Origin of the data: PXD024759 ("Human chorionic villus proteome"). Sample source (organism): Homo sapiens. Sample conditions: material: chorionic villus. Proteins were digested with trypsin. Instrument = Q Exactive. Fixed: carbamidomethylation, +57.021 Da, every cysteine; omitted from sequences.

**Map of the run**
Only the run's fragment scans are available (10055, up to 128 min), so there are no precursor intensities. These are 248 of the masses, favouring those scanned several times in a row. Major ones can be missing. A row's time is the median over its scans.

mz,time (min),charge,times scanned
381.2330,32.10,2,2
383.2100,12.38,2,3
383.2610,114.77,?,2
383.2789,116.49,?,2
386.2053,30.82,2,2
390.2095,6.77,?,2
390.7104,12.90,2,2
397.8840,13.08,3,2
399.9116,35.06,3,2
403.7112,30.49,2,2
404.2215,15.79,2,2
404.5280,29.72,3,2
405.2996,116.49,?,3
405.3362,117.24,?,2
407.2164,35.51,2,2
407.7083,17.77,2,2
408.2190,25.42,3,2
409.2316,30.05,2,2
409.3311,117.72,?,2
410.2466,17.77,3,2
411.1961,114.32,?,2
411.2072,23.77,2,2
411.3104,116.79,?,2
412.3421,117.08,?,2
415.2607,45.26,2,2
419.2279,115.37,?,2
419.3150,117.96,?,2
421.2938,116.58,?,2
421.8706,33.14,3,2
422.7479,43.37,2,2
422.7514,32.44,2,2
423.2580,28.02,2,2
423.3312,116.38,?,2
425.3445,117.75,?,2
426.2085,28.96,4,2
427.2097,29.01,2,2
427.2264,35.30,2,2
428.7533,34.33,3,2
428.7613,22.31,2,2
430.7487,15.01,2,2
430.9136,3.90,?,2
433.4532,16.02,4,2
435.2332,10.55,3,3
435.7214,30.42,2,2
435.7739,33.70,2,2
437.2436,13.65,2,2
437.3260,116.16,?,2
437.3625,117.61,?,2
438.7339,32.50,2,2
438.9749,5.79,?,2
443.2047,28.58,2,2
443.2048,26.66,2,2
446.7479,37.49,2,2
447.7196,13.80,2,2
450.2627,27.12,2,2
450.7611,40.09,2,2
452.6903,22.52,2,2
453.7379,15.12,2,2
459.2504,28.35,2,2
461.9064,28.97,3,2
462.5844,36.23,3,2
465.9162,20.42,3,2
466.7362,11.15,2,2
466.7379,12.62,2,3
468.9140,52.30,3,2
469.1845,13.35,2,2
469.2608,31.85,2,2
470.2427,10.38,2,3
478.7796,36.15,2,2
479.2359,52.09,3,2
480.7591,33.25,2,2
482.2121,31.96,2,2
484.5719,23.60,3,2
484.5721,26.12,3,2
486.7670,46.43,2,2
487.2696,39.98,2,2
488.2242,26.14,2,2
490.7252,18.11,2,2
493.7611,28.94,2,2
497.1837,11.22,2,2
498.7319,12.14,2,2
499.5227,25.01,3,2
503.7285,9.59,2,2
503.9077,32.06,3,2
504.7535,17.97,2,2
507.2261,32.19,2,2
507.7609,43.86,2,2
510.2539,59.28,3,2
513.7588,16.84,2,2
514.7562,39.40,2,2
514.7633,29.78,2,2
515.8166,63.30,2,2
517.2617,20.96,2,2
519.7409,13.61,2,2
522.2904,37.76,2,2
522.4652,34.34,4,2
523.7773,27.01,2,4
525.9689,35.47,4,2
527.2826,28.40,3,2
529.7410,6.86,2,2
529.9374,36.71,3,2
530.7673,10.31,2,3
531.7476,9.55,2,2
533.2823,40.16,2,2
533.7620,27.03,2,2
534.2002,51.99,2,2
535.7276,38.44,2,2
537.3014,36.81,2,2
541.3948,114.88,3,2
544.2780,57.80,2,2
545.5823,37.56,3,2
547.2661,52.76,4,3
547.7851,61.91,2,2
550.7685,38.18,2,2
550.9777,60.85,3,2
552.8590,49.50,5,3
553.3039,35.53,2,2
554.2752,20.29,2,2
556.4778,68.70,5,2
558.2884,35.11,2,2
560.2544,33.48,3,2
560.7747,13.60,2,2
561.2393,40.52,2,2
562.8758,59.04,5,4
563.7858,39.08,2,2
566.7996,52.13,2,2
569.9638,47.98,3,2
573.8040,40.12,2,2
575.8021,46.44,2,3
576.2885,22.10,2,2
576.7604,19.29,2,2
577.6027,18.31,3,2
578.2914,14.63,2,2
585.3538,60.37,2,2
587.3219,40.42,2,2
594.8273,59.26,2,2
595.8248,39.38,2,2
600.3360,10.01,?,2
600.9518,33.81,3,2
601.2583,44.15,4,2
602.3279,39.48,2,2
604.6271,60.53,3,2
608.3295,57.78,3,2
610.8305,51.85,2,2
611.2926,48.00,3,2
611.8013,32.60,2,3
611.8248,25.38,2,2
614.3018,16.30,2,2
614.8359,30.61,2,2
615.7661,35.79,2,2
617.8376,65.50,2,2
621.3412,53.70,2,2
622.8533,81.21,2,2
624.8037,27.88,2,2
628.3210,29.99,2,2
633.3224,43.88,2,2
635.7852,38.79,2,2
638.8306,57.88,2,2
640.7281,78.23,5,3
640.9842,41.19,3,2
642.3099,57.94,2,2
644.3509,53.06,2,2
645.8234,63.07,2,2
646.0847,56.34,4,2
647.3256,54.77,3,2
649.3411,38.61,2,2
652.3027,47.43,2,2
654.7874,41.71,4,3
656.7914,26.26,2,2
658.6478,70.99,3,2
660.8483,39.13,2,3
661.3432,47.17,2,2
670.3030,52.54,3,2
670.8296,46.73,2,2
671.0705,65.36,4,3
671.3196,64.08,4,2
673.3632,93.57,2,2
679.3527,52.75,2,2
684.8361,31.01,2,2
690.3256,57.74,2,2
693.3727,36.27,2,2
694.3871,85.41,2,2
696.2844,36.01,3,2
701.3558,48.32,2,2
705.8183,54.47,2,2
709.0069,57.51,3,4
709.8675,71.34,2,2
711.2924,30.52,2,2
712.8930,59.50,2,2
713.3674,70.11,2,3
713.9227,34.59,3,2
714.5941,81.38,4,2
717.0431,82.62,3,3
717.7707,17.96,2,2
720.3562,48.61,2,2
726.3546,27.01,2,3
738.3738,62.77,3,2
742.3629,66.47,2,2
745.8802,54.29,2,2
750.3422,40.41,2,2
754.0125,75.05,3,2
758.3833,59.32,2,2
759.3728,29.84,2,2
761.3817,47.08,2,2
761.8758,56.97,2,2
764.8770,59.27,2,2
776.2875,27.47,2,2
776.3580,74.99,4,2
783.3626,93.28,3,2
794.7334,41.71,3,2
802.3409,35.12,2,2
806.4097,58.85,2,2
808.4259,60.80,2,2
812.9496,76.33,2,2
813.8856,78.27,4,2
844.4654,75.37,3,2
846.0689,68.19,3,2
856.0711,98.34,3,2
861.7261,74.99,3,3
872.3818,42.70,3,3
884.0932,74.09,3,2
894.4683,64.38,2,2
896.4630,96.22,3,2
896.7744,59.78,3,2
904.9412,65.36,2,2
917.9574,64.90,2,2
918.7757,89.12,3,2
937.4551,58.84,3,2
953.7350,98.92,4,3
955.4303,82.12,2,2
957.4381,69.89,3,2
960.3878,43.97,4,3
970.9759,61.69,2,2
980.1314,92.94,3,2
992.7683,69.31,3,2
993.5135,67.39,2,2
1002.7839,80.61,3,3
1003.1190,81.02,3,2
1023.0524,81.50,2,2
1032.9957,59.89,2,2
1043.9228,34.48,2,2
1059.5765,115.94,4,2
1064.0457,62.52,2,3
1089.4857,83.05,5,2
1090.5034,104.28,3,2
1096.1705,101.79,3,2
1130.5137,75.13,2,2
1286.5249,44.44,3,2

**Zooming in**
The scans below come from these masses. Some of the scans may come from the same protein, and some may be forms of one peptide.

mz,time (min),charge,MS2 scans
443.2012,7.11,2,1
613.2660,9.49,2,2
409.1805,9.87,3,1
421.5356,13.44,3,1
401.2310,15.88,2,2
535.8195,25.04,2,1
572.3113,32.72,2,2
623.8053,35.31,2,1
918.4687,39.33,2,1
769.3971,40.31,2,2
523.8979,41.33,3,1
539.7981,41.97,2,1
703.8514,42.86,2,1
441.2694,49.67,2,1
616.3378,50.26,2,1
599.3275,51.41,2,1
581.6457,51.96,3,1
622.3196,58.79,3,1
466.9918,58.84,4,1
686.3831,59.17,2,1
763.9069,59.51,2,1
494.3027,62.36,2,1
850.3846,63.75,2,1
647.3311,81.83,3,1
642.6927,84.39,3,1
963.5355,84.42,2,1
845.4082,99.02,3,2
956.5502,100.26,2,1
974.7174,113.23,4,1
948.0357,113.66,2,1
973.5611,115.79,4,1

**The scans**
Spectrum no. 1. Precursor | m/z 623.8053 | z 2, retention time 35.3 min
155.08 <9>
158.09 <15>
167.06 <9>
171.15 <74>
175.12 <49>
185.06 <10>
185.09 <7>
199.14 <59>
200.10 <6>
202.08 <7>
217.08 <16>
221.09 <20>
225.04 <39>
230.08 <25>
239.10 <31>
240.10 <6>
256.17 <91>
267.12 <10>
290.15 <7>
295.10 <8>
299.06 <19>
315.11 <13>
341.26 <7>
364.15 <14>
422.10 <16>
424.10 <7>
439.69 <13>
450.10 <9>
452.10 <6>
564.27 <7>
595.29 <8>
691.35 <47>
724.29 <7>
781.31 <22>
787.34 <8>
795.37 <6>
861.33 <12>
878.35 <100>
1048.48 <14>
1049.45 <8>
Peaks accounted for: 175.12: y1 +R, 724.29: y5, 781.31: y6 +G, 878.35: y7 +P, 439.69: y7++, 1048.48: y9 +GI, 199.14: b2 +VV, 256.17: b3 +G, 158.09: y1-NH3, 861.33: y7-NH3, 171.15: a2, 155.08: int(PG)
Interpretation: VVGIPGCQTCR
Conf.: 0.99
Lower-ranked matches: none found

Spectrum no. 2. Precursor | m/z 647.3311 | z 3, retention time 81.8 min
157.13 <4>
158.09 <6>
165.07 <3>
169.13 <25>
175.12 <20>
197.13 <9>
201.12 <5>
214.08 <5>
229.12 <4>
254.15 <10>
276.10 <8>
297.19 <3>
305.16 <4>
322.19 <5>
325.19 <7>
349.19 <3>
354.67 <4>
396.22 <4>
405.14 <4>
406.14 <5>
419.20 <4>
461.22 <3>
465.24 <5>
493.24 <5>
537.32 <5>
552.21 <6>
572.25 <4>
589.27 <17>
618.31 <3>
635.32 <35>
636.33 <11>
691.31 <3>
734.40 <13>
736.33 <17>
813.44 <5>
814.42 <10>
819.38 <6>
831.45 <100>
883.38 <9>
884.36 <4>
Peaks accounted for: 175.12: y1 +R, 322.19: y2 +F, 635.32: y6, 734.40: y7 +V, 831.45: y8 +P, 589.27: b5, 736.33: b6 +F, 883.38: b7 +M[+15.9949], 158.09: y1-NH3, 305.16: y2-NH3, 419.20: y3-NH3, 618.31: y6-NH3, 814.42: y8-NH3, 396.22: b4-CH4SO, 157.13: a2, 169.13: int(PV-CO), 197.13: int(PV), 254.15: int(PVG), 276.10: int(M[+15.9949]Q), 325.19: int(PVGA)
Interpretation: LAM[+15.9949]QEFM[+15.9949]ILPVGAANFR
Conf.: 0.99
Lower-ranked matches: none found

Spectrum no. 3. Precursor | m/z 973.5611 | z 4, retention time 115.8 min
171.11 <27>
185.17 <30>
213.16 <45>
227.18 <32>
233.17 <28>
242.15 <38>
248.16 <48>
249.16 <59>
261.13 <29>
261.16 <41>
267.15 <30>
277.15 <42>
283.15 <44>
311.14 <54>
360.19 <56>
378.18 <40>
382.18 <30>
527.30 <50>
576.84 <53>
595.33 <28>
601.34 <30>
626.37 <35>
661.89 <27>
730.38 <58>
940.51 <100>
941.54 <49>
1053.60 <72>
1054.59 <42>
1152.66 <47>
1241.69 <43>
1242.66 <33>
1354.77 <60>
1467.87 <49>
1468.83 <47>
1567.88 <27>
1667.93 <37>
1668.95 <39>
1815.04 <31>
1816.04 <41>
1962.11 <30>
Peaks accounted for: 248.16: y2 +TK, 595.33: y5 +FSI, 1241.69: y10, 1354.77: y11 +I, 1467.87: y12 +I, 1815.04: y15 +FTV, 1962.11: y16 +F, 213.16: b2 +VL, 360.19: b3 +M[+15.9949], 601.34: b5 +LQ, 730.38: b6 +E, 940.51: b8 +PL, 1053.60: b9 +L, 1152.66: b10 +V, 185.17: a2, 227.18: int(LL), 233.17: int(LF-CO), 242.15: int(LQ), 249.16: int(YI-CO), 261.13: int(LM[+15.9949]), 261.16: int(LF), 277.15: int(YI), 311.14: int(FY), 1816.04: y15 isotope
Interpretation: VLM[+15.9949]LQEPLLVVAAFYILFFTVIIYVRLDFSITK
Conf.: 0.90
Lower-ranked matches: none found

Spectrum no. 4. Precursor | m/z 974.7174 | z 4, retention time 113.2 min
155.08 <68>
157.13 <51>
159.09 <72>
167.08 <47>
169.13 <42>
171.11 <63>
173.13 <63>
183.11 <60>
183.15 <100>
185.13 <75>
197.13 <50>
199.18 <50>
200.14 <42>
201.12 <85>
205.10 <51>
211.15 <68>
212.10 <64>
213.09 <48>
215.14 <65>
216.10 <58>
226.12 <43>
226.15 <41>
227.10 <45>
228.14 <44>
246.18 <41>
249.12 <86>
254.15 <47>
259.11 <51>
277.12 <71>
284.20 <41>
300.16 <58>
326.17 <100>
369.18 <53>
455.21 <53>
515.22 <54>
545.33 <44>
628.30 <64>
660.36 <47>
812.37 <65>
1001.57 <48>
Peaks accounted for: 246.18: y2 +VK, 545.33: y5 +EGL, 660.36: y6 +D, 1001.57: y9 +ELV, 277.12: b2 +EF, 259.11: b2-H2O, 249.12: a2, 159.09: imm(W)
Interpretation: EFFPLDESGNVVPSDTNILDTWAAM[+15.9949]EELVDEGLVK
Conf.: 0.60
Lower-ranked matches: none of these (prob. 0.40)

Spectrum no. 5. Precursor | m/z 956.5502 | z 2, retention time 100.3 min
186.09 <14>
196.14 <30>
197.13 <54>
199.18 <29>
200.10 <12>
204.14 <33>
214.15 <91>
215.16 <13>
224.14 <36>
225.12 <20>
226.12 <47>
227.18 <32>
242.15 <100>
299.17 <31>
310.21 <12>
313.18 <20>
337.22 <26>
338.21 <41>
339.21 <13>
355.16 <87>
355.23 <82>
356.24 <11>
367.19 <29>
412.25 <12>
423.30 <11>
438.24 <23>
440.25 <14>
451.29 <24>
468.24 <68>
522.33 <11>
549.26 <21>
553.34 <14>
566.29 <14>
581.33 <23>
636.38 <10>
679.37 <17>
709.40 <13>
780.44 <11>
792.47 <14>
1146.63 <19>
Peaks accounted for: 204.14: y2 +GK, 367.19: y3 +Y, 438.24: y4 +A, 566.29: y5 +Q, 679.37: y6 +L, 792.47: y7 +L, 1146.63: y10 +PQE, 242.15: b2 +QL, 355.23: b3 +L, 549.26: y5-NH3, 224.14: b2-H2O, 225.12: b2-NH3, 337.22: b3-H2O, 338.21: b3-NH3, 451.29: b4-NH3, 522.33: b5-NH3, 214.15: a2, 186.09: int(AN), 199.18: int(LL-CO), 200.10: int(QA), 226.12: int(PQ), 227.18: int(LL), 299.17: int(LAN), 313.18: int(LQA), 355.16: int(PQE), 412.25: int(LLAN), 468.24: int(LPQE), 581.33: int(PQELL), 215.16: a2 isotope
Interpretation: QLLLANLPQELLQAYGK
Conf.: 0.99
Lower-ranked matches: none found

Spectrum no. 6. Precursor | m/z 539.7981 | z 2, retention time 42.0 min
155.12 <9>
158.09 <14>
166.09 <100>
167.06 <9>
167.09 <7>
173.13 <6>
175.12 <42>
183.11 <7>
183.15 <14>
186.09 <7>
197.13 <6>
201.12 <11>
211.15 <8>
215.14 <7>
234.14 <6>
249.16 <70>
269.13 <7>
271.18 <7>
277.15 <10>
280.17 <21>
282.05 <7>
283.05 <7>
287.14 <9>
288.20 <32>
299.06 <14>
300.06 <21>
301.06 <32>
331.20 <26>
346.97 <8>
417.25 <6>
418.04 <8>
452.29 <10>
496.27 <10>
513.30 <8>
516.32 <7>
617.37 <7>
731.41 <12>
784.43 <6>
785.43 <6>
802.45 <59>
Peaks accounted for: 175.12: y1 +R, 288.20: y2 +L, 417.25: y3 +E, 516.32: y4 +V, 617.37: y5 +T, 731.41: y6 +N, 802.45: y7 +A, 277.15: b2 +YI, 158.09: y1-NH3, 271.18: y2-NH3, 784.43: y7-H2O, 785.43: y7-NH3, 249.16: a2, 186.09: int(AN), 269.13: int(ANT-H2O), 287.14: int(ANT)
Interpretation: YIANTVELR
Conf.: 0.99
Lower-ranked matches: none found

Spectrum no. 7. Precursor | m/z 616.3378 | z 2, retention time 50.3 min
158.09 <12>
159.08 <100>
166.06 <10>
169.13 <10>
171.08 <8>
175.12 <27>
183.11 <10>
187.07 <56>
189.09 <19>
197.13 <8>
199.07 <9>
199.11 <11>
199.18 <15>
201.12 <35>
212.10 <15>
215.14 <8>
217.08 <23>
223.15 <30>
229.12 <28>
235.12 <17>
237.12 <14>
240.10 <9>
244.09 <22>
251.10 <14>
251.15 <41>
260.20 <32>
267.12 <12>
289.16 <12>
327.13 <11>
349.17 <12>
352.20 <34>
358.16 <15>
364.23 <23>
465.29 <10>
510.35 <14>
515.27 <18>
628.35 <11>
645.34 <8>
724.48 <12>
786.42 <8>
Peaks accounted for: 260.20: y2 +IK, 510.35: y4 +HI, 724.48: y6 +TL, 187.07: b2 +DA, 244.09: b3 +G, 327.13: b4-H2O, 159.08: a2, 352.20: int(TLH), 364.23: int(LHI), 515.27: int(YTLH)
Interpretation: DAGTYTLHIIK
Conf.: 0.99
Lower-ranked matches: none found

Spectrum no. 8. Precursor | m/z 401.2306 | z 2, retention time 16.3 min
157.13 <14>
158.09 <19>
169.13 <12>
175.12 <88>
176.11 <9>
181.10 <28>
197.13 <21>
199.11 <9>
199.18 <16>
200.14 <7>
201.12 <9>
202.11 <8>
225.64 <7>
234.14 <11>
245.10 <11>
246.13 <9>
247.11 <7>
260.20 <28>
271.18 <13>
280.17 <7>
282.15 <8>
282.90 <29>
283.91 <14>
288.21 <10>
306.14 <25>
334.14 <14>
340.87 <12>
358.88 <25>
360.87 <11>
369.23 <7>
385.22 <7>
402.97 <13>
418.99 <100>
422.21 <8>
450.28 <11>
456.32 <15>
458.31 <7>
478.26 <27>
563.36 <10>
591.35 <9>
Peaks accounted for: 260.20: y2 +IK, 456.32: y4 +PV, 245.10: b2 +M[+15.9949]P, 181.10: b2-CH4SO, 282.15: b3-CH4SO, 478.26: b5-CH4SO, 591.35: b6-CH4SO, 369.23: p-CH4SO++
Interpretation: M[+15.9949]PTPVIK
Conf.: 0.90
Lower-ranked matches: none found

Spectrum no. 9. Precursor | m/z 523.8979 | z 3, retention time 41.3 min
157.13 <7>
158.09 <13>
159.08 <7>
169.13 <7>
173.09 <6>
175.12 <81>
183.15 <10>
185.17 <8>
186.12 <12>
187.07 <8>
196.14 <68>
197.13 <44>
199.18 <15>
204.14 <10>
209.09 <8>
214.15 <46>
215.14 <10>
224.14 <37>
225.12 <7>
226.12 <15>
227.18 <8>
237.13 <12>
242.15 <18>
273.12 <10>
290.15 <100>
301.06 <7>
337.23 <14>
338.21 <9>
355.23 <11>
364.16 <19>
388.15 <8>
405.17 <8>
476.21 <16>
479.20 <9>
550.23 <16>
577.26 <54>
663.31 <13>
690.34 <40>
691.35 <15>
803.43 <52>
Peaks accounted for: nothing assigned
Interpretation: not identified
Some peaks fit a peptide that may have been co-isolated: QLLLTADDR [z=2] - 175.12: y1, 242.15: b2, 290.15: y2, 355.23: b3, 405.17: y3, 476.21: y4, 690.34: y6, 803.43: y7

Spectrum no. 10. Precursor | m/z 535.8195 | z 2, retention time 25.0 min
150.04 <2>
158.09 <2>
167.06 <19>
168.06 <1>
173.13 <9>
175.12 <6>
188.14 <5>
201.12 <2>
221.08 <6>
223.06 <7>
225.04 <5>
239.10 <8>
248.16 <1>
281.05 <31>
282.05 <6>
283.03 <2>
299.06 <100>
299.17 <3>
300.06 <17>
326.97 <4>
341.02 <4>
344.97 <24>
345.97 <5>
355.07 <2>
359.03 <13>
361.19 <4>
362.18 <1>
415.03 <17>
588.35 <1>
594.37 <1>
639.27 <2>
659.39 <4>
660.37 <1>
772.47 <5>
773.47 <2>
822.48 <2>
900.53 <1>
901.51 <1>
Peaks accounted for: 175.12: y1 +R, 659.39: y5, 900.53: y8 +AAV, 158.09: y1-NH3
Interpretation: GLAAVLENKR
Conf.: 0.90
Lower-ranked matches: none found

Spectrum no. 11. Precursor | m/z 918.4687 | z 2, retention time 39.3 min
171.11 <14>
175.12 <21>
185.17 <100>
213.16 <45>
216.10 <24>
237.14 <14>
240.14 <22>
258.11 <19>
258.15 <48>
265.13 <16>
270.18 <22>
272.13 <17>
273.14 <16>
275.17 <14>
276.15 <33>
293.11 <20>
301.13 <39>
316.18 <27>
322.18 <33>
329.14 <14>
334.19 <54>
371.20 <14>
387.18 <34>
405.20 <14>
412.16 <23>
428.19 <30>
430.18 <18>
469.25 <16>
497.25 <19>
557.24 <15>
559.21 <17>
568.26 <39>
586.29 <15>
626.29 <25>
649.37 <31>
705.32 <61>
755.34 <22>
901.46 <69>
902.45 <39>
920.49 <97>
Peaks accounted for: 276.15: y2 +EK, 405.20: y3 +E, 568.26: y4 +Y, 705.32: y5 +H, 901.46: y7 +PV, 213.16: b2 +VL, 270.18: b3 +G, 258.15: y2-H2O, 387.18: y3-H2O, 185.17: a2, 334.19: int(HPV), 412.16: int(HYE-H2O), 430.18: int(HYE), 755.34: int(PVHYEE)
Interpretation: VLGSQEALHPVHYEEK
Conf.: 0.90
Lower-ranked matches: none found

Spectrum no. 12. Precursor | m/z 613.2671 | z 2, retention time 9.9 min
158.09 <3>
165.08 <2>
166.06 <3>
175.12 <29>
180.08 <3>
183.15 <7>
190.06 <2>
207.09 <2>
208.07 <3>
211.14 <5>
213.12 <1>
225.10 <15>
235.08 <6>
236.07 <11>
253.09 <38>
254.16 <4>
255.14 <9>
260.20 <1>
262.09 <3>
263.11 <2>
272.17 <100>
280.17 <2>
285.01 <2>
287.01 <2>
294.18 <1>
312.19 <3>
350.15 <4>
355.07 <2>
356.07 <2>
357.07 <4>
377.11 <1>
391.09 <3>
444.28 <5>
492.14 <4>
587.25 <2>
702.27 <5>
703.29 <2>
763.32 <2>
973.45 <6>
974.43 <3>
Peaks accounted for: 175.12: y1 +R, 272.17: y2 +P, 763.32: y6, 973.45: y8 +PL, 253.09: b2 +DH, 350.15: b3 +P, 158.09: y1-NH3, 254.16: y2-H2O, 255.14: y2-NH3, 235.08: b2-H2O, 225.10: a2, 183.15: int(PL-CO), 211.14: int(PL), 262.09: int(TC), 294.18: int(PLT-H2O), 312.19: int(PLT), 377.11: int(TCD), 492.14: int(TCDD)
Interpretation: DHPLTCDDPR
Conf.: 0.99
Lower-ranked matches: none found

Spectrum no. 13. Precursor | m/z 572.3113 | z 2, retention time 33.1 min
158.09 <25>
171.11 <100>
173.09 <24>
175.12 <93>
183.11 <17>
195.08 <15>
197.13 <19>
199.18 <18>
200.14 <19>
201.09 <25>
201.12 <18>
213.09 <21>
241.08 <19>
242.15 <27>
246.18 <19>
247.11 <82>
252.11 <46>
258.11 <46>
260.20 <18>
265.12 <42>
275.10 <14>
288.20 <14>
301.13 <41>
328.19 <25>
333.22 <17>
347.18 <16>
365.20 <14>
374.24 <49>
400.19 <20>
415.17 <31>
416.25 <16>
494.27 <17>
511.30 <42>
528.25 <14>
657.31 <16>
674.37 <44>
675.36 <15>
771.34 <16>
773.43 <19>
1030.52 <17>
Peaks accounted for: 260.20: y2 +LK, 374.24: y3 +N, 511.30: y4 +H, 674.37: y5 +Y, 773.43: y6 +V, 1030.52: y9 +GAE, 171.11: b2 +IG, 242.15: b3 +A, 494.27: y4-NH3, 400.19: int(VYH), 415.17: int(YHN)
Interpretation: IGAEVYHNLK
Conf.: 0.99
Lower-ranked matches: none found

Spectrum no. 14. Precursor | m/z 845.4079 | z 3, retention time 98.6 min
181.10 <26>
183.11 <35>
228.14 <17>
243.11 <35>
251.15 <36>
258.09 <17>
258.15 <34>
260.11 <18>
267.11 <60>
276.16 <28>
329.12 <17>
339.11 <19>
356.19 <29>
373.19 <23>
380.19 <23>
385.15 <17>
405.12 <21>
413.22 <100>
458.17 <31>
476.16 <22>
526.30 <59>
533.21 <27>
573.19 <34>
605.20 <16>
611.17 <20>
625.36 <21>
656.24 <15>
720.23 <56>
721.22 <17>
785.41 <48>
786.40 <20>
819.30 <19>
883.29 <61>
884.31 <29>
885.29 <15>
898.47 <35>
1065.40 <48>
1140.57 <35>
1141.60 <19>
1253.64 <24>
Peaks accounted for: 276.16: y2 +EK, 413.22: y3 +H, 526.30: y4 +L, 625.36: y5 +V, 785.41: y6 +C, 898.47: y7 +L, 1140.57: y9 +NQ, 1253.64: y10 +L, 405.12: b3 +M[+15.9949]PC, 476.16: b4 +A, 605.20: b5 +E, 720.23: b6 +D, 883.29: b7 +Y, 258.15: y2-H2O, 181.10: b2-CH4SO, 1065.40: b9-H2O, 228.14: int(LN), 243.11: int(NQ), 251.15: int(LH), 258.09: int(PC), 260.11: int(CV), 267.11: int(HE), 329.12: int(PCA), 356.19: int(LNQ), 373.19: int(LCV), 380.19: int(LHE), 573.19: int(PCAED)
Interpretation: M[+15.9949]PCAEDYLSVVLNQLCVLHEK
Conf.: 0.99
Lower-ranked matches: none found

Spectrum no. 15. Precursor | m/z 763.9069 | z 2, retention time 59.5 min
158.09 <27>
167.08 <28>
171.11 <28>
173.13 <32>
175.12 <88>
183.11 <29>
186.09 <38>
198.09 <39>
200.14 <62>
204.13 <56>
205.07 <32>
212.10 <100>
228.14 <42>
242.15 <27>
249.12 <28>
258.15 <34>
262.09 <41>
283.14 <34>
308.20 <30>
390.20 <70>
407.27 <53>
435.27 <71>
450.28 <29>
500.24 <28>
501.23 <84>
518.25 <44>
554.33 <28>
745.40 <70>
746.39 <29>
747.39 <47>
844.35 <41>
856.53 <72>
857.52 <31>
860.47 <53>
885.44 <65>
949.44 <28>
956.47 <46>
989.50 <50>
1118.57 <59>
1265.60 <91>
Peaks accounted for: nothing assigned
Interpretation: unassigned

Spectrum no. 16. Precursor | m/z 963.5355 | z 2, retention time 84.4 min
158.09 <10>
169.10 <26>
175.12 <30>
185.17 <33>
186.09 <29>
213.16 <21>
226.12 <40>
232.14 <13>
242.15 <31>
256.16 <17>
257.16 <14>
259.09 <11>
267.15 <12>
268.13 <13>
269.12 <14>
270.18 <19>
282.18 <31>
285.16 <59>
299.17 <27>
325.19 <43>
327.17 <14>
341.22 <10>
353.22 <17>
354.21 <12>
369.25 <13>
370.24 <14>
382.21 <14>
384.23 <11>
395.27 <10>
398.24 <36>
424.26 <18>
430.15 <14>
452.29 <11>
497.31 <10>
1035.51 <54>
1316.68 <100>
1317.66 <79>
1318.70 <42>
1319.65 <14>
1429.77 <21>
Peaks accounted for: 175.12: y1 +R, 1035.51: y8, 1316.68: y11 +PAL, 1429.77: y12 +L, 213.16: b2 +VL, 341.22: b3 +Q, 398.24: b4 +G, 497.31: b5 +V, 158.09: y1-NH3, 185.17: a2, 370.24: a4, 270.18: int(GVL), 282.18: int(LPA), 285.16: int(QGV), 299.17: int(LQG), 325.19: int(PQV), 395.27: int(LPAL)
Interpretation: VLQGVLPALPQVVCNYR
Conf.: 0.90
Lower-ranked matches: none found

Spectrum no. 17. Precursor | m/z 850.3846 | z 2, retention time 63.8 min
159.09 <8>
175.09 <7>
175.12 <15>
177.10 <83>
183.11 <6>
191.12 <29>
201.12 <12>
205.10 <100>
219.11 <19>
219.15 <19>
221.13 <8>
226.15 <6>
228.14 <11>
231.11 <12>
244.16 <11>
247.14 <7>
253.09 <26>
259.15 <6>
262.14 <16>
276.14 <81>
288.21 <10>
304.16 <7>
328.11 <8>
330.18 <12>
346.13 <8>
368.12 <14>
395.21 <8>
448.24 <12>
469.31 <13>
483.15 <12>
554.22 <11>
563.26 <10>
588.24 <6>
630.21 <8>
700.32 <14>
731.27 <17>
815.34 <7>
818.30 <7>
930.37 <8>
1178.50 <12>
Peaks accounted for: 262.14: y2 +DK, 448.24: y4 +SV, 563.26: y5 +D, 700.32: y6 +H, 815.34: y7 +D, 930.37: y8 +D, 1178.50: y10 +TF, 205.10: b2 +GF, 276.14: b3 +A, 177.10: a2, 183.11: int(VT-H2O), 191.12: int(FA-CO), 201.12: int(VT), 219.11: int(FA), 219.15: int(FV-CO), 247.14: int(FV), 253.09: int(DH), 368.12: int(DDH)
Interpretation: GFAFVTFDDHDSVDK
Conf.: 0.99
Lower-ranked matches: none found

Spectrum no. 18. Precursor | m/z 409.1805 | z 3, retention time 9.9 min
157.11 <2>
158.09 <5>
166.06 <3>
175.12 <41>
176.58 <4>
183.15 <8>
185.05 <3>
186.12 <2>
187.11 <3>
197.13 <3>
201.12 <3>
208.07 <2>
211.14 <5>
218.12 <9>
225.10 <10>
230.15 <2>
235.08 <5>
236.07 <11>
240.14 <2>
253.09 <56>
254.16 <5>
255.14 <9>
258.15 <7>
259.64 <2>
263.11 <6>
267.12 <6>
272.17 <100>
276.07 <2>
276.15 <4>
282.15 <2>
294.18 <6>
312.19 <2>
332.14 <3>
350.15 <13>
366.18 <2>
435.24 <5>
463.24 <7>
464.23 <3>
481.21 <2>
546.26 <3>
Same neutral mass as scan 12, at another charge and at about the same time. The peaks in common include scan 12's b2, b3, y1 and y2.
Peaks accounted for: 175.12: y1 +R, 272.17: y2 +P, 253.09: b2 +DH, 350.15: b3 +P, 463.24: b4 +L, 157.11: y1-H2O, 158.09: y1-NH3, 255.14: y2-NH3, 235.08: b2-H2O, 332.14: b3-H2O, 546.26: b5-H2O, 225.10: a2, 435.24: a4, 183.15: int(PL-CO), 211.14: int(PL), 276.07: int(CD), 294.18: int(PLT-H2O), 312.19: int(PLT)
Interpretation: DHPLTCDDPR
Conf.: 0.98
Lower-ranked matches: none found

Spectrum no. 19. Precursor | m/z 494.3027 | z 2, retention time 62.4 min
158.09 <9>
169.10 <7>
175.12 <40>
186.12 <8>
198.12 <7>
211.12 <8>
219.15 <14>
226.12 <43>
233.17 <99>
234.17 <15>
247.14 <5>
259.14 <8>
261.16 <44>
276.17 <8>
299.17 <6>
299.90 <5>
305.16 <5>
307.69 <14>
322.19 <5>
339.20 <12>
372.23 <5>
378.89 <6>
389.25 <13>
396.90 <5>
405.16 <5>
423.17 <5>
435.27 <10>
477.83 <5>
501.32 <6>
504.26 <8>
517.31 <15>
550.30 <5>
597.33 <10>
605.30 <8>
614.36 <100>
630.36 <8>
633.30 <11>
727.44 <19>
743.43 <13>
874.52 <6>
Peaks accounted for: 175.12: y1 +R, 276.17: y2 +T, 389.25: y3 +I, 517.31: y4 +Q, 614.36: y5 +P, 307.69: y5++, 727.44: y6 +I, 874.52: y7 +F, 261.16: b2 +LF, 158.09: y1-NH3, 259.14: y2-NH3, 372.23: y3-NH3, 597.33: y5-NH3, 299.17: y5-NH3++, 233.17: a2, 198.12: int(PQ-CO), 226.12: int(PQ), 339.20: int(IPQ), 234.17: a2 isotope
Interpretation: LFIPQITR
Conf.: 0.99
Lower-ranked matches: none found
Probably co-isolated: ARFEELNADLFR [z=3] - 322.19: y2, 435.27: y3, 504.26: b4, 550.30: y4, 633.30: b5

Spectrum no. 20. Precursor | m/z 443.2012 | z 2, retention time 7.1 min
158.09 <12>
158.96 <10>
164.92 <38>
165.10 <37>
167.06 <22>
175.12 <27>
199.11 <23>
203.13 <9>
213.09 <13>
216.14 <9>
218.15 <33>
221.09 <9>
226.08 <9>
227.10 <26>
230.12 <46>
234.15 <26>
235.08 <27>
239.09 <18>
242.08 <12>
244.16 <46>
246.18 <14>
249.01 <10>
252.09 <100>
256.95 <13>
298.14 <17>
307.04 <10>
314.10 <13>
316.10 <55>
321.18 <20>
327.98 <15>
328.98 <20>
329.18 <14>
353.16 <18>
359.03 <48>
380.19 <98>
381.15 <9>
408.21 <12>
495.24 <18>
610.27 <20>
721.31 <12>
Peaks accounted for: 234.15: y2 +SK, 321.18: y3 +S, 408.21: y4 +S, 495.24: y5 +S, 610.27: y6 +D, 216.14: y2-H2O, 721.31: y7-NH3
Interpretation: FQDSSSSK
Conf.: 0.90
Lower-ranked matches: none found

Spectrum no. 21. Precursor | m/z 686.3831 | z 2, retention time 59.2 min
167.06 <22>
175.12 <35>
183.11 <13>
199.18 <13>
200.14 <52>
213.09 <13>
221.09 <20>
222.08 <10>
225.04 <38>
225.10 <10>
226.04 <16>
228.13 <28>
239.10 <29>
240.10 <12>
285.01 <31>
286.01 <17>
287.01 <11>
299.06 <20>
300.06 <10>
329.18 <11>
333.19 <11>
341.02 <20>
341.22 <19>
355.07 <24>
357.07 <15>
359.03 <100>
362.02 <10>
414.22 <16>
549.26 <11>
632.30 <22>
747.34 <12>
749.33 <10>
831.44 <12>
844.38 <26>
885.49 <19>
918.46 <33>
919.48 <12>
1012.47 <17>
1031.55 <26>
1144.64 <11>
Peaks accounted for: 175.12: y1 +R, 333.19: y3 +AS, 831.44: y8, 918.46: y9 +S, 1031.55: y10 +L, 1144.64: y11 +L, 228.13: b2 +NL, 341.22: b3 +L, 200.14: a2, 329.18: int(LSGA)
Interpretation: NLLLSGAQLEASR
Conf.: 0.99
Lower-ranked matches: none found

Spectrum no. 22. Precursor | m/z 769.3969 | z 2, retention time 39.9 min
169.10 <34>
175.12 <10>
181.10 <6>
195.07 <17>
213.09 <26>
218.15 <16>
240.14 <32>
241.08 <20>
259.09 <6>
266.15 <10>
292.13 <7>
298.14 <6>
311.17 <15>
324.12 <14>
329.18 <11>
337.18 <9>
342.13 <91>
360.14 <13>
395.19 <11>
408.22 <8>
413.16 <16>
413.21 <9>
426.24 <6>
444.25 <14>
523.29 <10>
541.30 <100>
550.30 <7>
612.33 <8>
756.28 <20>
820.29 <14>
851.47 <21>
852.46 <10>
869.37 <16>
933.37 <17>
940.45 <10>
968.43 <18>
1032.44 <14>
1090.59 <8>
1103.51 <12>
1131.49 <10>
Peaks accounted for: nothing assigned
Interpretation: unidentified

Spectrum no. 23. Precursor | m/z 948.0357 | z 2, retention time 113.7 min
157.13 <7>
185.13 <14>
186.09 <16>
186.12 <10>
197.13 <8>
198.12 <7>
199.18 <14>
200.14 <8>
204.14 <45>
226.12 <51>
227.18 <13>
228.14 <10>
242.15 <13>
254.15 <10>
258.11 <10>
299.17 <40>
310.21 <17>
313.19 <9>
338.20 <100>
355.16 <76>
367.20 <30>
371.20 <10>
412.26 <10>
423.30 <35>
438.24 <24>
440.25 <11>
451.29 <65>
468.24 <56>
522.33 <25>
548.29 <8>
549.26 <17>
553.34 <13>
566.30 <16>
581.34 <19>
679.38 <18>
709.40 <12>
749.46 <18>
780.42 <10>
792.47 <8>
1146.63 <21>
Relative to scan 5, this peptide measures about 17.03 Da lighter. The peaks in common include that scan's y2, y3, y4, y5, y6, y7 and y10. Shifted by that mass: scan 5's b3 to 338.20.
Peaks accounted for: 204.14: y2 +GK, 367.20: y3 +Y, 438.24: y4 +A, 566.30: y5 +Q, 679.38: y6 +L, 792.47: y7 +L, 1146.63: y10 +PQE, 338.20: b3 +[-17.0265]-QLL, 451.29: b4 +L, 522.33: b5 +A, 749.46: b7 +NL, 186.12: y2-H2O, 549.26: y5-NH3, 197.13: a2, 310.21: a3, 423.30: a4, 157.13: int(LA-CO), 185.13: int(LA), 186.09: int(AN), 198.12: int(PQ-CO), 199.18: int(LL-CO), 200.14: int(NL-CO), 226.12: int(PQ), 227.18: int(LL), 228.14: int(NL), 242.15: int(LQ), 258.11: int(QE), 299.17: int(LAN), 313.19: int(LQA), 355.16: int(PQE), 371.20: int(QEL), 412.26: int(LLAN), 581.34: int(PQELL)
Interpretation: [-17.0265]-QLLLANLPQELLQAYGK
Conf.: 0.99
Lower-ranked matches: none found

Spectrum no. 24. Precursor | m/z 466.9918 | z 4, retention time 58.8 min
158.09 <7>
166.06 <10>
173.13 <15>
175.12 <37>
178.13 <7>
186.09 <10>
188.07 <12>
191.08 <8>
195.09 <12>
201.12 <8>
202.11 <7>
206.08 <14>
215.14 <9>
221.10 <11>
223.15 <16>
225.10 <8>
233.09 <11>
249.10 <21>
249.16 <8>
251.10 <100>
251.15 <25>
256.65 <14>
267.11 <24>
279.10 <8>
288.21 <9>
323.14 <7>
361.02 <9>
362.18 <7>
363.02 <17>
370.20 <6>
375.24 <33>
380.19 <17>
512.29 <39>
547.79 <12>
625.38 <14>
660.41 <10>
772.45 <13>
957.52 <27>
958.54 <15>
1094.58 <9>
Peaks accounted for: 175.12: y1 +R, 288.21: y2 +L, 375.24: y3 +S, 512.29: y4 +H, 256.65: y4++, 625.38: y5 +L, 772.45: y6 +F, 957.52: y8 +GQ, 1094.58: y9 +H, 547.79: y9++, 279.10: b2 +DY, 158.09: y1-NH3, 251.10: a2, 173.13: int(SL-CO), 186.09: int(GQ), 195.09: int(HG), 201.12: int(SL), 225.10: int(HS), 249.10: int(EH-H2O), 267.11: int(EH), 323.14: int(HGQ), 362.18: int(IEH-H2O), 380.19: int(IEH)
Interpretation: DYIEHLHGQFLHSLR
Conf.: 0.99
Lower-ranked matches: none found

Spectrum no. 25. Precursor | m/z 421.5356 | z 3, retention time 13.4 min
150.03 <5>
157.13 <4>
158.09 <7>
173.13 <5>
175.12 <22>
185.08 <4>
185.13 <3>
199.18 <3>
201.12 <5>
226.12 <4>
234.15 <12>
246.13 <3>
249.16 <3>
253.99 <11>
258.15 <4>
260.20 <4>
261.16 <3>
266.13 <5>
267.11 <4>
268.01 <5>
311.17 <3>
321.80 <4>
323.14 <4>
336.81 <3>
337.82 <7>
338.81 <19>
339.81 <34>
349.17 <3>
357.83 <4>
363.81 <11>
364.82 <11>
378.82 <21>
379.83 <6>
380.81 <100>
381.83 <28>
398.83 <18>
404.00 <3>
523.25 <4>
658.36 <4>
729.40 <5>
Peaks accounted for: 175.12: y1 +R, 226.12: y3++ +FE, 158.09: y1-NH3
Interpretation: [-17.0265]-QSANWNKFER
Conf.: 0.60
Lower-ranked matches: none of these (prob. 0.40)

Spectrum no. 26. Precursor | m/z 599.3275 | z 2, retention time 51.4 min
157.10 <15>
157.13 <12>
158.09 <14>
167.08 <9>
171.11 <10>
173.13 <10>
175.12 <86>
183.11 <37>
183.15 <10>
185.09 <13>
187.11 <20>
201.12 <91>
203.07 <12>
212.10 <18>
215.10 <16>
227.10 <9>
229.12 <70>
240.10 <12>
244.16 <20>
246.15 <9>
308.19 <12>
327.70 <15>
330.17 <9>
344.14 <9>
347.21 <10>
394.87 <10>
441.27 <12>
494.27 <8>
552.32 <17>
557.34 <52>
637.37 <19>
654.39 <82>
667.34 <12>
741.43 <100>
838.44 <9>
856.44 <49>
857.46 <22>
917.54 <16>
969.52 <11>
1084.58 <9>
Peaks accounted for: 175.12: y1 +R, 246.15: y2 +A, 347.21: y3 +T, 557.34: y5 +PI, 654.39: y6 +P, 327.70: y6++, 741.43: y7 +S, 856.44: y8 +D, 969.52: y9 +I, 1084.58: y10 +D, 229.12: b2 +LD, 158.09: y1-NH3, 330.17: y3-NH3, 637.37: y6-NH3, 838.44: y8-H2O, 201.12: a2, 157.10: int(SP-CO), 167.08: int(SP-H2O), 185.09: int(SP), 203.07: int(DS), 308.19: int(PPI), 344.14: int(DID)
Interpretation: LDIDSPPITAR
Conf.: 0.99
Lower-ranked matches: none found

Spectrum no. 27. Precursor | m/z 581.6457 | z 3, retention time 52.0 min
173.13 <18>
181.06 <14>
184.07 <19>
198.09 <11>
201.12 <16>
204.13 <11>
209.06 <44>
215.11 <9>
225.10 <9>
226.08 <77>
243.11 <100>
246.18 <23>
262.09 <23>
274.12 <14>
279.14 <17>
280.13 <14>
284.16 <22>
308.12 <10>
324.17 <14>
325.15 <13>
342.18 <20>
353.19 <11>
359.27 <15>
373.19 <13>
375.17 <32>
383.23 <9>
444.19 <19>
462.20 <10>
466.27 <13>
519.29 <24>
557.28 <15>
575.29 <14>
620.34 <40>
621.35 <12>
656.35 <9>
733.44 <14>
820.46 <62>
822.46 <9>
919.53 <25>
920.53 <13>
Peaks accounted for: nothing assigned
Interpretation: no confident match
Some peaks fit a peptide that may have been co-isolated: NQVSLTCLVK [z=2] - 243.11: b2, 246.18: y2, 342.18: b3, 359.27: y3, 519.29: y4, 620.34: y5, 820.46: y7

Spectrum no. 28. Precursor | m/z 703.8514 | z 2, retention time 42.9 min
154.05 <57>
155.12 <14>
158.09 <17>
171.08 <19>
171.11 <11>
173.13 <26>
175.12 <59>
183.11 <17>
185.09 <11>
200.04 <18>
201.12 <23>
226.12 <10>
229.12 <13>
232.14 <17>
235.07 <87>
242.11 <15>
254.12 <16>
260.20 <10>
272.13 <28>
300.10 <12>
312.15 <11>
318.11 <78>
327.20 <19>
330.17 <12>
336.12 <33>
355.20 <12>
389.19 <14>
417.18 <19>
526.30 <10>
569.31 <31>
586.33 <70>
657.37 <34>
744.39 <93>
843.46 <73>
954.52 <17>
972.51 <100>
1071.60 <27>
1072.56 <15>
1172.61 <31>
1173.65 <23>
Peaks accounted for: 175.12: y1 +R, 232.14: y2 +G, 586.33: y6, 657.37: y7 +A, 744.39: y8 +S, 843.46: y9 +V, 972.51: y10 +E, 1071.60: y11 +V, 1172.61: y12 +T, 235.07: b2 +SM[+15.9949], 336.12: b3 +T, 158.09: y1-NH3, 569.31: y6-NH3, 171.08: b2-CH4SO, 272.13: b3-CH4SO, 318.11: b3-H2O, 417.18: b4-H2O, 171.11: int(GI), 173.13: int(TV-CO), 183.11: int(TV-H2O), 185.09: int(PS), 201.12: int(TV), 229.12: int(VE), 242.11: int(PSG), 312.15: int(TVE-H2O), 330.17: int(TVE), 355.20: int(VSAP)
Interpretation: SM[+15.9949]TVEVSAPSGIGR
Conf.: 0.99
Lower-ranked matches: none found

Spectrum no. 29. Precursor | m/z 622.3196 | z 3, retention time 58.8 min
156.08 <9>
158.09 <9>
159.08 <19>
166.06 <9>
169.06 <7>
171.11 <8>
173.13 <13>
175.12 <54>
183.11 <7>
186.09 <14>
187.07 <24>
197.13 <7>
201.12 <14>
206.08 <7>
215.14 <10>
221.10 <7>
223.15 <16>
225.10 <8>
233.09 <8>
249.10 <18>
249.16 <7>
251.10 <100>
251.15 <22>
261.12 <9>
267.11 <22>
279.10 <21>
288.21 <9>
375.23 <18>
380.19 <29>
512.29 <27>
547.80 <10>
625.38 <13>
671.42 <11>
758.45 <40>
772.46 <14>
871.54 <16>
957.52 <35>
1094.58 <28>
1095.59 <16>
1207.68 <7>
The same neutral mass as scan 24, in a different charge state and at about the same time. Shared peaks include scan 24's y2, y3, y4, y5, y6, y8, y9 and y9++.
Peaks accounted for: 175.12: y1 +R, 288.21: y2 +L, 375.23: y3 +S, 512.29: y4 +H, 625.38: y5 +L, 772.46: y6 +F, 957.52: y8 +GQ, 1094.58: y9 +H, 547.80: y9++, 1207.68: y10 +L, 279.10: b2 +DY, 158.09: y1-NH3, 251.10: a2, 173.13: int(SL-CO), 183.11: int(SL-H2O), 186.09: int(GQ), 201.12: int(SL), 225.10: int(HS), 249.10: int(EH-H2O), 267.11: int(EH)
Interpretation: DYIEHLHGQFLHSLR
Conf.: 0.99
Lower-ranked matches: none found

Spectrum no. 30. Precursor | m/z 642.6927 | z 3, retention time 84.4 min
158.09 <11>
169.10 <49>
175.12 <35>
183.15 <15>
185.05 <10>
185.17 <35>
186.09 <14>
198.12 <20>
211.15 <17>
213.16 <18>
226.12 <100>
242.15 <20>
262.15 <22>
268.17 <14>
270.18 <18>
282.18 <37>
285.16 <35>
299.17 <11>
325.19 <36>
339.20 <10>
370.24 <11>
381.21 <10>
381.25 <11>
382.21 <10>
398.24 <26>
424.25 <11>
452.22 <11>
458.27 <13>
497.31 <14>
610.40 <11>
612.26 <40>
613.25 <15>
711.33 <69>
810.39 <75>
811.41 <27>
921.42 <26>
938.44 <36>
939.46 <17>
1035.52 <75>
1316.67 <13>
Same neutral mass as scan 16, in a different charge state and at about the same time. Shared peaks include that scan's b2, b4, b5, y1, y8 and y11.
Peaks accounted for: 175.12: y1 +R, 452.22: y3 +NY, 612.26: y4 +C, 711.33: y5 +V, 810.39: y6 +V, 938.44: y7 +Q, 1035.52: y8 +P, 1316.67: y11 +PAL, 213.16: b2 +VL, 398.24: b4 +QG, 497.31: b5 +V, 610.40: b6 +L, 158.09: y1-NH3, 921.42: y7-NH3, 381.21: b4-NH3, 185.17: a2, 370.24: a4, 169.10: int(PA), 183.15: int(LP-CO), 186.09: int(QG), 198.12: int(PQ-CO), 211.15: int(LP), 226.12: int(PQ), 242.15: int(LQ), 270.18: int(GVL), 282.18: int(LPA), 285.16: int(QGV), 299.17: int(LQG), 325.19: int(PQV), 339.20: int(LPQ), 381.25: int(VLPA)
Interpretation: VLQGVLPALPQVVCNYR
Conf.: 0.99
Lower-ranked matches: none found

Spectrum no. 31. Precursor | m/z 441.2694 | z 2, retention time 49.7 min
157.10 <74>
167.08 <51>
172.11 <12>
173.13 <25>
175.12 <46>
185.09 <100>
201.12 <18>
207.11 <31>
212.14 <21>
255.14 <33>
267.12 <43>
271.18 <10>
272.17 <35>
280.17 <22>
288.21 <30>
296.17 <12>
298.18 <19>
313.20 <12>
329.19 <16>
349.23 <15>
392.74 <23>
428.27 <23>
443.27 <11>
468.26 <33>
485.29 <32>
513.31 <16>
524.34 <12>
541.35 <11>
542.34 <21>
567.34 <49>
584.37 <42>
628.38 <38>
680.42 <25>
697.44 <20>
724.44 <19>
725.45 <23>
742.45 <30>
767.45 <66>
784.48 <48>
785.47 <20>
Peaks accounted for: 175.12: y1 +R, 288.21: y2 +L, 628.38: y5 +KDP, 784.48: y6 +R, 392.74: y6++, 271.18: y2-NH3, 767.45: y6-NH3
Interpretation: PRKDPLR
Conf.: 0.45
Lower-ranked matches: RPPVSGLR (prob. 0.15); none of these (prob. 0.40)

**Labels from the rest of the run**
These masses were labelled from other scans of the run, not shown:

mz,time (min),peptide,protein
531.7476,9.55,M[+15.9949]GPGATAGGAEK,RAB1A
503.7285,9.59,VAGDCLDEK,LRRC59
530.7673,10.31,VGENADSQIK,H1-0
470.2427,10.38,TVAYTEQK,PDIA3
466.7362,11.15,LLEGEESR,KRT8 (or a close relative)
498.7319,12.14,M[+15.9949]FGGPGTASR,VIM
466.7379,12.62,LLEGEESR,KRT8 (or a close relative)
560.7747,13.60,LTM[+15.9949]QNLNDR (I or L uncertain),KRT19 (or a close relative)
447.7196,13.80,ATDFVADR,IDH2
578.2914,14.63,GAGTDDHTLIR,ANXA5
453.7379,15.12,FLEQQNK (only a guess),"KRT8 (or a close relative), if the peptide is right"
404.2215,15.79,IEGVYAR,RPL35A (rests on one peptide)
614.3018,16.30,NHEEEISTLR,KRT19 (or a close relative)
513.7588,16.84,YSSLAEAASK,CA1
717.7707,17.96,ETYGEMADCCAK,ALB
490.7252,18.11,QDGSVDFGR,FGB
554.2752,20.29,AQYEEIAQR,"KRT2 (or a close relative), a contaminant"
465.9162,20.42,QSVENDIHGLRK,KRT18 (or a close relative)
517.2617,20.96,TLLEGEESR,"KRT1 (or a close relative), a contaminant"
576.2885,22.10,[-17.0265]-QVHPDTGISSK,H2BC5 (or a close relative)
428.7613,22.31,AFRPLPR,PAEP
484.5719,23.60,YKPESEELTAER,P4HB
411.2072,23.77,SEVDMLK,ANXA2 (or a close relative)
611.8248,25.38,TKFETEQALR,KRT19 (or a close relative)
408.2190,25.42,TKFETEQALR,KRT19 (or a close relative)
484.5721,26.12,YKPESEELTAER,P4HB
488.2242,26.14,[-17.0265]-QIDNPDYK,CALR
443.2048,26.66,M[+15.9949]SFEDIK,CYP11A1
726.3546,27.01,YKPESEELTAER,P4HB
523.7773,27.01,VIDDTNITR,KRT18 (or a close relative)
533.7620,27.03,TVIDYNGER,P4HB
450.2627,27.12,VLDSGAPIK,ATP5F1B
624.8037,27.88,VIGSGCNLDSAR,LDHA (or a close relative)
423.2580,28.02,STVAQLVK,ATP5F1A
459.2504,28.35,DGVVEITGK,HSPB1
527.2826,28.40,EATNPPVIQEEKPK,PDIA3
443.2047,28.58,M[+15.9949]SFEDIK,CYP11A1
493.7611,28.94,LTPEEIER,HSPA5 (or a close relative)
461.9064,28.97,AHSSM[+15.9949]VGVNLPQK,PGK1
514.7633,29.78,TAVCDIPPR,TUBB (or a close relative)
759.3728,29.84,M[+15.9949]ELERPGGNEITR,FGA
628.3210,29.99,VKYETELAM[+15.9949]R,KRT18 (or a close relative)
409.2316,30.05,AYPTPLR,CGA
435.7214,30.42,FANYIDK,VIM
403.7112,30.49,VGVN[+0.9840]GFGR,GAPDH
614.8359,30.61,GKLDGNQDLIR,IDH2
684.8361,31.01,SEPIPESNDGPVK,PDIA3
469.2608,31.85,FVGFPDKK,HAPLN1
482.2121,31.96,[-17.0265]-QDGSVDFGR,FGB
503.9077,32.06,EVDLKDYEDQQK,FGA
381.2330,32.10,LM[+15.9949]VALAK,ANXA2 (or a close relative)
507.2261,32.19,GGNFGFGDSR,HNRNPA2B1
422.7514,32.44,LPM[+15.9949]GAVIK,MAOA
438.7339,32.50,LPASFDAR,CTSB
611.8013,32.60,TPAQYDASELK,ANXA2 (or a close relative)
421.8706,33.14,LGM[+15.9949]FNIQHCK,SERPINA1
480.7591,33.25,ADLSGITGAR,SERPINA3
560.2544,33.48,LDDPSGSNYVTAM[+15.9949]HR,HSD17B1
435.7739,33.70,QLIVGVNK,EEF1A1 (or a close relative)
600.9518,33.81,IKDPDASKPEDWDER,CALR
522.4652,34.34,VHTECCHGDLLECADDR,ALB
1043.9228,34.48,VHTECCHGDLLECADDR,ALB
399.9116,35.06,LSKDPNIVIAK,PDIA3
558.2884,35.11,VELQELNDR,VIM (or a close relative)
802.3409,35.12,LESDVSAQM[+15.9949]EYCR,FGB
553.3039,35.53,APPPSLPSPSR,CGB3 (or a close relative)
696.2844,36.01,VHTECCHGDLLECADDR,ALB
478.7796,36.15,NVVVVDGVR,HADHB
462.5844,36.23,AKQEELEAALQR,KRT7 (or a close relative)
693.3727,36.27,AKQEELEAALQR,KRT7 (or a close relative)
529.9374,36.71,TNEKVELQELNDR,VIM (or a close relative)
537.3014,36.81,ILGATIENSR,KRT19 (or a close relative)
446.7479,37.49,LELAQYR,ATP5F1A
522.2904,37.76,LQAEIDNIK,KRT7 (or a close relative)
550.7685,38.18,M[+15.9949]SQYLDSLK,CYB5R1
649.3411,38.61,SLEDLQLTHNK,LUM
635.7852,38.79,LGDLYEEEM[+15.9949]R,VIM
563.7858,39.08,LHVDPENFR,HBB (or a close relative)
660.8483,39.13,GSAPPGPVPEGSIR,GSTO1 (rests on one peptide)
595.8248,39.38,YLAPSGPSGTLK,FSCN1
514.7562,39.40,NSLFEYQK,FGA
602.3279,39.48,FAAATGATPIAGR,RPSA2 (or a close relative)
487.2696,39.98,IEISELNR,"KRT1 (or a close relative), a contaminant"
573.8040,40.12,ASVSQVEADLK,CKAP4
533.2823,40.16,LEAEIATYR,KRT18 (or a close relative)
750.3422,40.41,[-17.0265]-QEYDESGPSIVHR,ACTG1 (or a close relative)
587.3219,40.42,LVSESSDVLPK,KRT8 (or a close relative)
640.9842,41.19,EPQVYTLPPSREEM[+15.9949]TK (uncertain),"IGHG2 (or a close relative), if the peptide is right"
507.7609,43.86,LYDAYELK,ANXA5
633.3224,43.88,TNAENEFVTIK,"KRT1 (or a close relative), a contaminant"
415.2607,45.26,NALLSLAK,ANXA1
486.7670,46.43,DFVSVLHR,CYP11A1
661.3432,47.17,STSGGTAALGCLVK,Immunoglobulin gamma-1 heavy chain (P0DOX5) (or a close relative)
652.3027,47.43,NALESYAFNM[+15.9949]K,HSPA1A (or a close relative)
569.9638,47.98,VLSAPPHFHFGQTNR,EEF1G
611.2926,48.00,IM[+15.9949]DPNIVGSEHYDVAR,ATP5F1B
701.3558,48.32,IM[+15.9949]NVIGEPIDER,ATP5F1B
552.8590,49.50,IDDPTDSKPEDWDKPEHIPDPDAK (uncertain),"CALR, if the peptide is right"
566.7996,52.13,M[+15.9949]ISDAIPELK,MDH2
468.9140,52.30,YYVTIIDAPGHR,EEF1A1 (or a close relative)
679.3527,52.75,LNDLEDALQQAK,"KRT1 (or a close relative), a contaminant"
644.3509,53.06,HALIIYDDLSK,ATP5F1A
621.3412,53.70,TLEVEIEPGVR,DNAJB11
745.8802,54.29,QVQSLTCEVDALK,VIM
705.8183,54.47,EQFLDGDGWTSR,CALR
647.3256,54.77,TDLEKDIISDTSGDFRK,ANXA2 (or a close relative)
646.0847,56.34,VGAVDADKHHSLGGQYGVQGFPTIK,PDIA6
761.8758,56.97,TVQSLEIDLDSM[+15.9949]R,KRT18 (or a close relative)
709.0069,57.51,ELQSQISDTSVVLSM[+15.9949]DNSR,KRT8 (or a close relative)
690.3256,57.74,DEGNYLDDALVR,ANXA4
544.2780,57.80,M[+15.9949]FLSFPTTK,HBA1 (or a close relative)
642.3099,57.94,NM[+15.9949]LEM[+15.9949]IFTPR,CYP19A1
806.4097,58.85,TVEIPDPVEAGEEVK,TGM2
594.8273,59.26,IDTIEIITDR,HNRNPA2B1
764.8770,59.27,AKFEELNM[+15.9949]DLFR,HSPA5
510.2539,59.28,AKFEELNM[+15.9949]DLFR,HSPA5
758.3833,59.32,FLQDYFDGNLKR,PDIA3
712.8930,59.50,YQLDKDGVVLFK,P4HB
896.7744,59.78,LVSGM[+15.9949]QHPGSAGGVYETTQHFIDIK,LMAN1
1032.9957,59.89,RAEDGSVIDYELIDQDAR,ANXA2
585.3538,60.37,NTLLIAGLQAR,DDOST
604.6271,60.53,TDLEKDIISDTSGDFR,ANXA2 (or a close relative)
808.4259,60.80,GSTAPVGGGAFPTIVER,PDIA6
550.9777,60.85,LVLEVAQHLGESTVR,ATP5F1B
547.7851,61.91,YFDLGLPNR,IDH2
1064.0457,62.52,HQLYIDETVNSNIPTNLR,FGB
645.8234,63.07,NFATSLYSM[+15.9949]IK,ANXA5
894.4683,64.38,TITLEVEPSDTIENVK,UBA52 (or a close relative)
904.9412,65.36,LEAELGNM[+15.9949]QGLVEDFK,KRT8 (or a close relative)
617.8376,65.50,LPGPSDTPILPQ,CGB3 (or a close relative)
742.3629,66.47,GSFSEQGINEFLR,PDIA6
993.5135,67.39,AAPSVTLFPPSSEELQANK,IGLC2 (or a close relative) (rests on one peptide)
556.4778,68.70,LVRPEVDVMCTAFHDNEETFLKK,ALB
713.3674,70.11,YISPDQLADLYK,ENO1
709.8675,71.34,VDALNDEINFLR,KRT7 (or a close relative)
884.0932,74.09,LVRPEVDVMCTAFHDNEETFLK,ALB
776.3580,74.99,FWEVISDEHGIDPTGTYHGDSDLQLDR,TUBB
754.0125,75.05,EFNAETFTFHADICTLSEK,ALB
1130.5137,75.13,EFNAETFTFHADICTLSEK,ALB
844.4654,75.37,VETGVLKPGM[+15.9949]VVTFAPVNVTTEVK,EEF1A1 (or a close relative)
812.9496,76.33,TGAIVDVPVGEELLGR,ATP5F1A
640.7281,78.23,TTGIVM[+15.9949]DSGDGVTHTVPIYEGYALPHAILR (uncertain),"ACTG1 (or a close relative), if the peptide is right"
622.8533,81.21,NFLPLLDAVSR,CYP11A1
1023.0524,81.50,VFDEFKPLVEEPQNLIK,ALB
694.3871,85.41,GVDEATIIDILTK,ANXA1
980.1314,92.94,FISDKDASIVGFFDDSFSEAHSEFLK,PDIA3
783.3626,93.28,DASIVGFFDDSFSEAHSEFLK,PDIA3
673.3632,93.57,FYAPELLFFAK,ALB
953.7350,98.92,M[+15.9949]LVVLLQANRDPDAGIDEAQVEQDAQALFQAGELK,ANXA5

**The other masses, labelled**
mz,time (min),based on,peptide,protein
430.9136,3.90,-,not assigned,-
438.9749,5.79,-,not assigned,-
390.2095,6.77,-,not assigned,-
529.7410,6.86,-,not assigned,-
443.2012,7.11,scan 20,FQDSSSSK,CGB3 (or a close relative)
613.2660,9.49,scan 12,DHPLTCDDPR,CGB3 (or a close relative)
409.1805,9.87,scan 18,DHPLTCDDPR,CGB3 (or a close relative)
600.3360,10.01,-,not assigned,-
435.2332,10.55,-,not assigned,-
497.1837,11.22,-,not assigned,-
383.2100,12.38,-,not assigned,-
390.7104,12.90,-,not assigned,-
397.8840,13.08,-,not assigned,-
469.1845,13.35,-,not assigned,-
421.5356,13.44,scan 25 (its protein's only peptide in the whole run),[-17.0265]-QSANWNKFER (uncertain),"LOXHD1, if the peptide is right (rests on one peptide)"
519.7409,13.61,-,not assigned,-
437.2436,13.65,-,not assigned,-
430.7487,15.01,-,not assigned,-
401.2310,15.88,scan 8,M[+15.9949]PTPVIK,FH
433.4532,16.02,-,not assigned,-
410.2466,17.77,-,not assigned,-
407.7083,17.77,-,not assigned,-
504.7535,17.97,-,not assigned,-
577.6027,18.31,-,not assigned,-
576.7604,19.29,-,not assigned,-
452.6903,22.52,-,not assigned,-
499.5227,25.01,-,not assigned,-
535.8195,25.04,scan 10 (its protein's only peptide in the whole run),GLAAVLENKR,GGT2P (or a close relative) (rests on one peptide)
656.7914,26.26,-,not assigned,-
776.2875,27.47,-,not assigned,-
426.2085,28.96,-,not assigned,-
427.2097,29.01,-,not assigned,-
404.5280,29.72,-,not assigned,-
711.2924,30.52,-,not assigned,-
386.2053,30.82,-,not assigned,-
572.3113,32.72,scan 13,IGAEVYHNLK,ENO1
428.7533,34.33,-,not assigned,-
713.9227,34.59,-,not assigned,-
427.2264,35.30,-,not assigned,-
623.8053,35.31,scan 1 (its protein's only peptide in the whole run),VVGIPGCQTCR,PRG2 (rests on one peptide)
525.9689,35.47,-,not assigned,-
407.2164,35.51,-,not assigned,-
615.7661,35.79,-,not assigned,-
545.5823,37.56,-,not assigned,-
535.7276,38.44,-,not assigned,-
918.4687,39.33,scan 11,VLGSQEALHPVHYEEK,MAOA
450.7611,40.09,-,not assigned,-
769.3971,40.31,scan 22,not assigned,-
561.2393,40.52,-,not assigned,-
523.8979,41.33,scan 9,not assigned,-
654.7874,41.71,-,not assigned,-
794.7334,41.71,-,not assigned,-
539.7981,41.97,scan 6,YIANTVELR,RPN2
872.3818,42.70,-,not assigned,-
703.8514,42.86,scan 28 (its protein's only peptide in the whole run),SM[+15.9949]TVEVSAPSGIGR,PSG5 (rests on one peptide)
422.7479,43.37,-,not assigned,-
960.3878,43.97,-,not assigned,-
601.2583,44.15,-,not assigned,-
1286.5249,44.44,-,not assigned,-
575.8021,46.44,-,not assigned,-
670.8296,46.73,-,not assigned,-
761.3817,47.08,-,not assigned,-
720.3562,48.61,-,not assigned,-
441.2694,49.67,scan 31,PRKDPLR (only a guess),-
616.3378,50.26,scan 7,DAGTYTLHIIK,PSG9
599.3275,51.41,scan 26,LDIDSPPITAR,PKM
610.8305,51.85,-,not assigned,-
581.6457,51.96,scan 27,not assigned,-
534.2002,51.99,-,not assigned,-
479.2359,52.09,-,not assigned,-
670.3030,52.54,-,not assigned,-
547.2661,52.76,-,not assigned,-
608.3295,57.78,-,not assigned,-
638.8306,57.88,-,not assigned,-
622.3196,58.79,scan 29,DYIEHLHGQFLHSLR,HSD11B2
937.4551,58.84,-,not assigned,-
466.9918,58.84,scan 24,DYIEHLHGQFLHSLR,HSD11B2
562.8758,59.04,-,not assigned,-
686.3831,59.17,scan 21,NLLLSGAQLEASR,SFXN3
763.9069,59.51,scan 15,not assigned,-
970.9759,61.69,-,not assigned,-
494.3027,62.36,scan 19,LFIPQITR,PSG9
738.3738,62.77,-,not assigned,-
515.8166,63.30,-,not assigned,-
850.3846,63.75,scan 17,GFAFVTFDDHDSVDK,HNRNPA1 (or a close relative)
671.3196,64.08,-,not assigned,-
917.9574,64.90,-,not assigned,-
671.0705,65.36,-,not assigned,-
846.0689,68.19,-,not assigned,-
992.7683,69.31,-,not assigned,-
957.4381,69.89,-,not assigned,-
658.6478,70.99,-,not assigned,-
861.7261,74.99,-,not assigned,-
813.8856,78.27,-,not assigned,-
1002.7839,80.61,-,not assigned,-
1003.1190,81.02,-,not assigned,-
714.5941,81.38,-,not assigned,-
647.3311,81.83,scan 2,LAM[+15.9949]QEFM[+15.9949]ILPVGAANFR,ENO1
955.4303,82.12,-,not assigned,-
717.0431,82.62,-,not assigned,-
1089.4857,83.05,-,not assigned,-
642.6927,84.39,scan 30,VLQGVLPALPQVVCNYR,CGB3 (or a close relative)
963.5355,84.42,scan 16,VLQGVLPALPQVVCNYR,CGB3 (or a close relative)
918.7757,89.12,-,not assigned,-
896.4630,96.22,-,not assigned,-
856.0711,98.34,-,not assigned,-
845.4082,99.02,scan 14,M[+15.9949]PCAEDYLSVVLNQLCVLHEK,ALB
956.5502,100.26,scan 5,QLLLANLPQELLQAYGK,HSD11B2
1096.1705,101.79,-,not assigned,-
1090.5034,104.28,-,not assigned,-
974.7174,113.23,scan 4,EFFPLDESGNVVPSDTNILDTWAAM[+15.9949]EELVDEGLVK (uncertain),"AKR1B1, if the peptide is right"
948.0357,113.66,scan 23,[-17.0265]-QLLLANLPQELLQAYGK,HSD11B2
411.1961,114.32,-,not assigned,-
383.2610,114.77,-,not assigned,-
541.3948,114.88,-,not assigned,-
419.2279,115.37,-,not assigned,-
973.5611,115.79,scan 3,VLM[+15.9949]LQEPLLVVAAFYILFFTVIIYVRLDFSITK,RPN1
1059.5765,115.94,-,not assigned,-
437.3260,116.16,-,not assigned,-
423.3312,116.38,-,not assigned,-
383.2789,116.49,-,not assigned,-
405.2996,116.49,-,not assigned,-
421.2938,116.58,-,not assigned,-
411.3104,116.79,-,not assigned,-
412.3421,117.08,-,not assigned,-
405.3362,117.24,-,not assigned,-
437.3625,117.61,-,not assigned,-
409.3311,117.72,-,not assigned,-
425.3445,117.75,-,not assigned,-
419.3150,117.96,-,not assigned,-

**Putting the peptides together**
- Scans 2 and 13: 2 peptides of Alpha-enolase (ENO1, P06733). These scans cover residues 163-179 and 184-193 of its 434 residues.
- Scans 5, 23, 24 and 29: 2 peptides of 11-beta-hydroxysteroid dehydrogenase type 2 (HSD11B2, P80365). These scans cover residues 281-312 of its 405 residues.
- Scans 7 and 19: 2 peptides of Pregnancy-specific beta-1-glycoprotein 9 (PSG9, Q00887). These scans cover residues 116-126 and 379-386 of its 426 residues.
- Scans 12, 16, 18, 20 and 30: 3 peptides of Choriogonadotropin subunit beta 3 (CGB3, P0DN86). These scans cover residues 64-80 and 125-142 of its 165 residues. Each could also come from a close relative.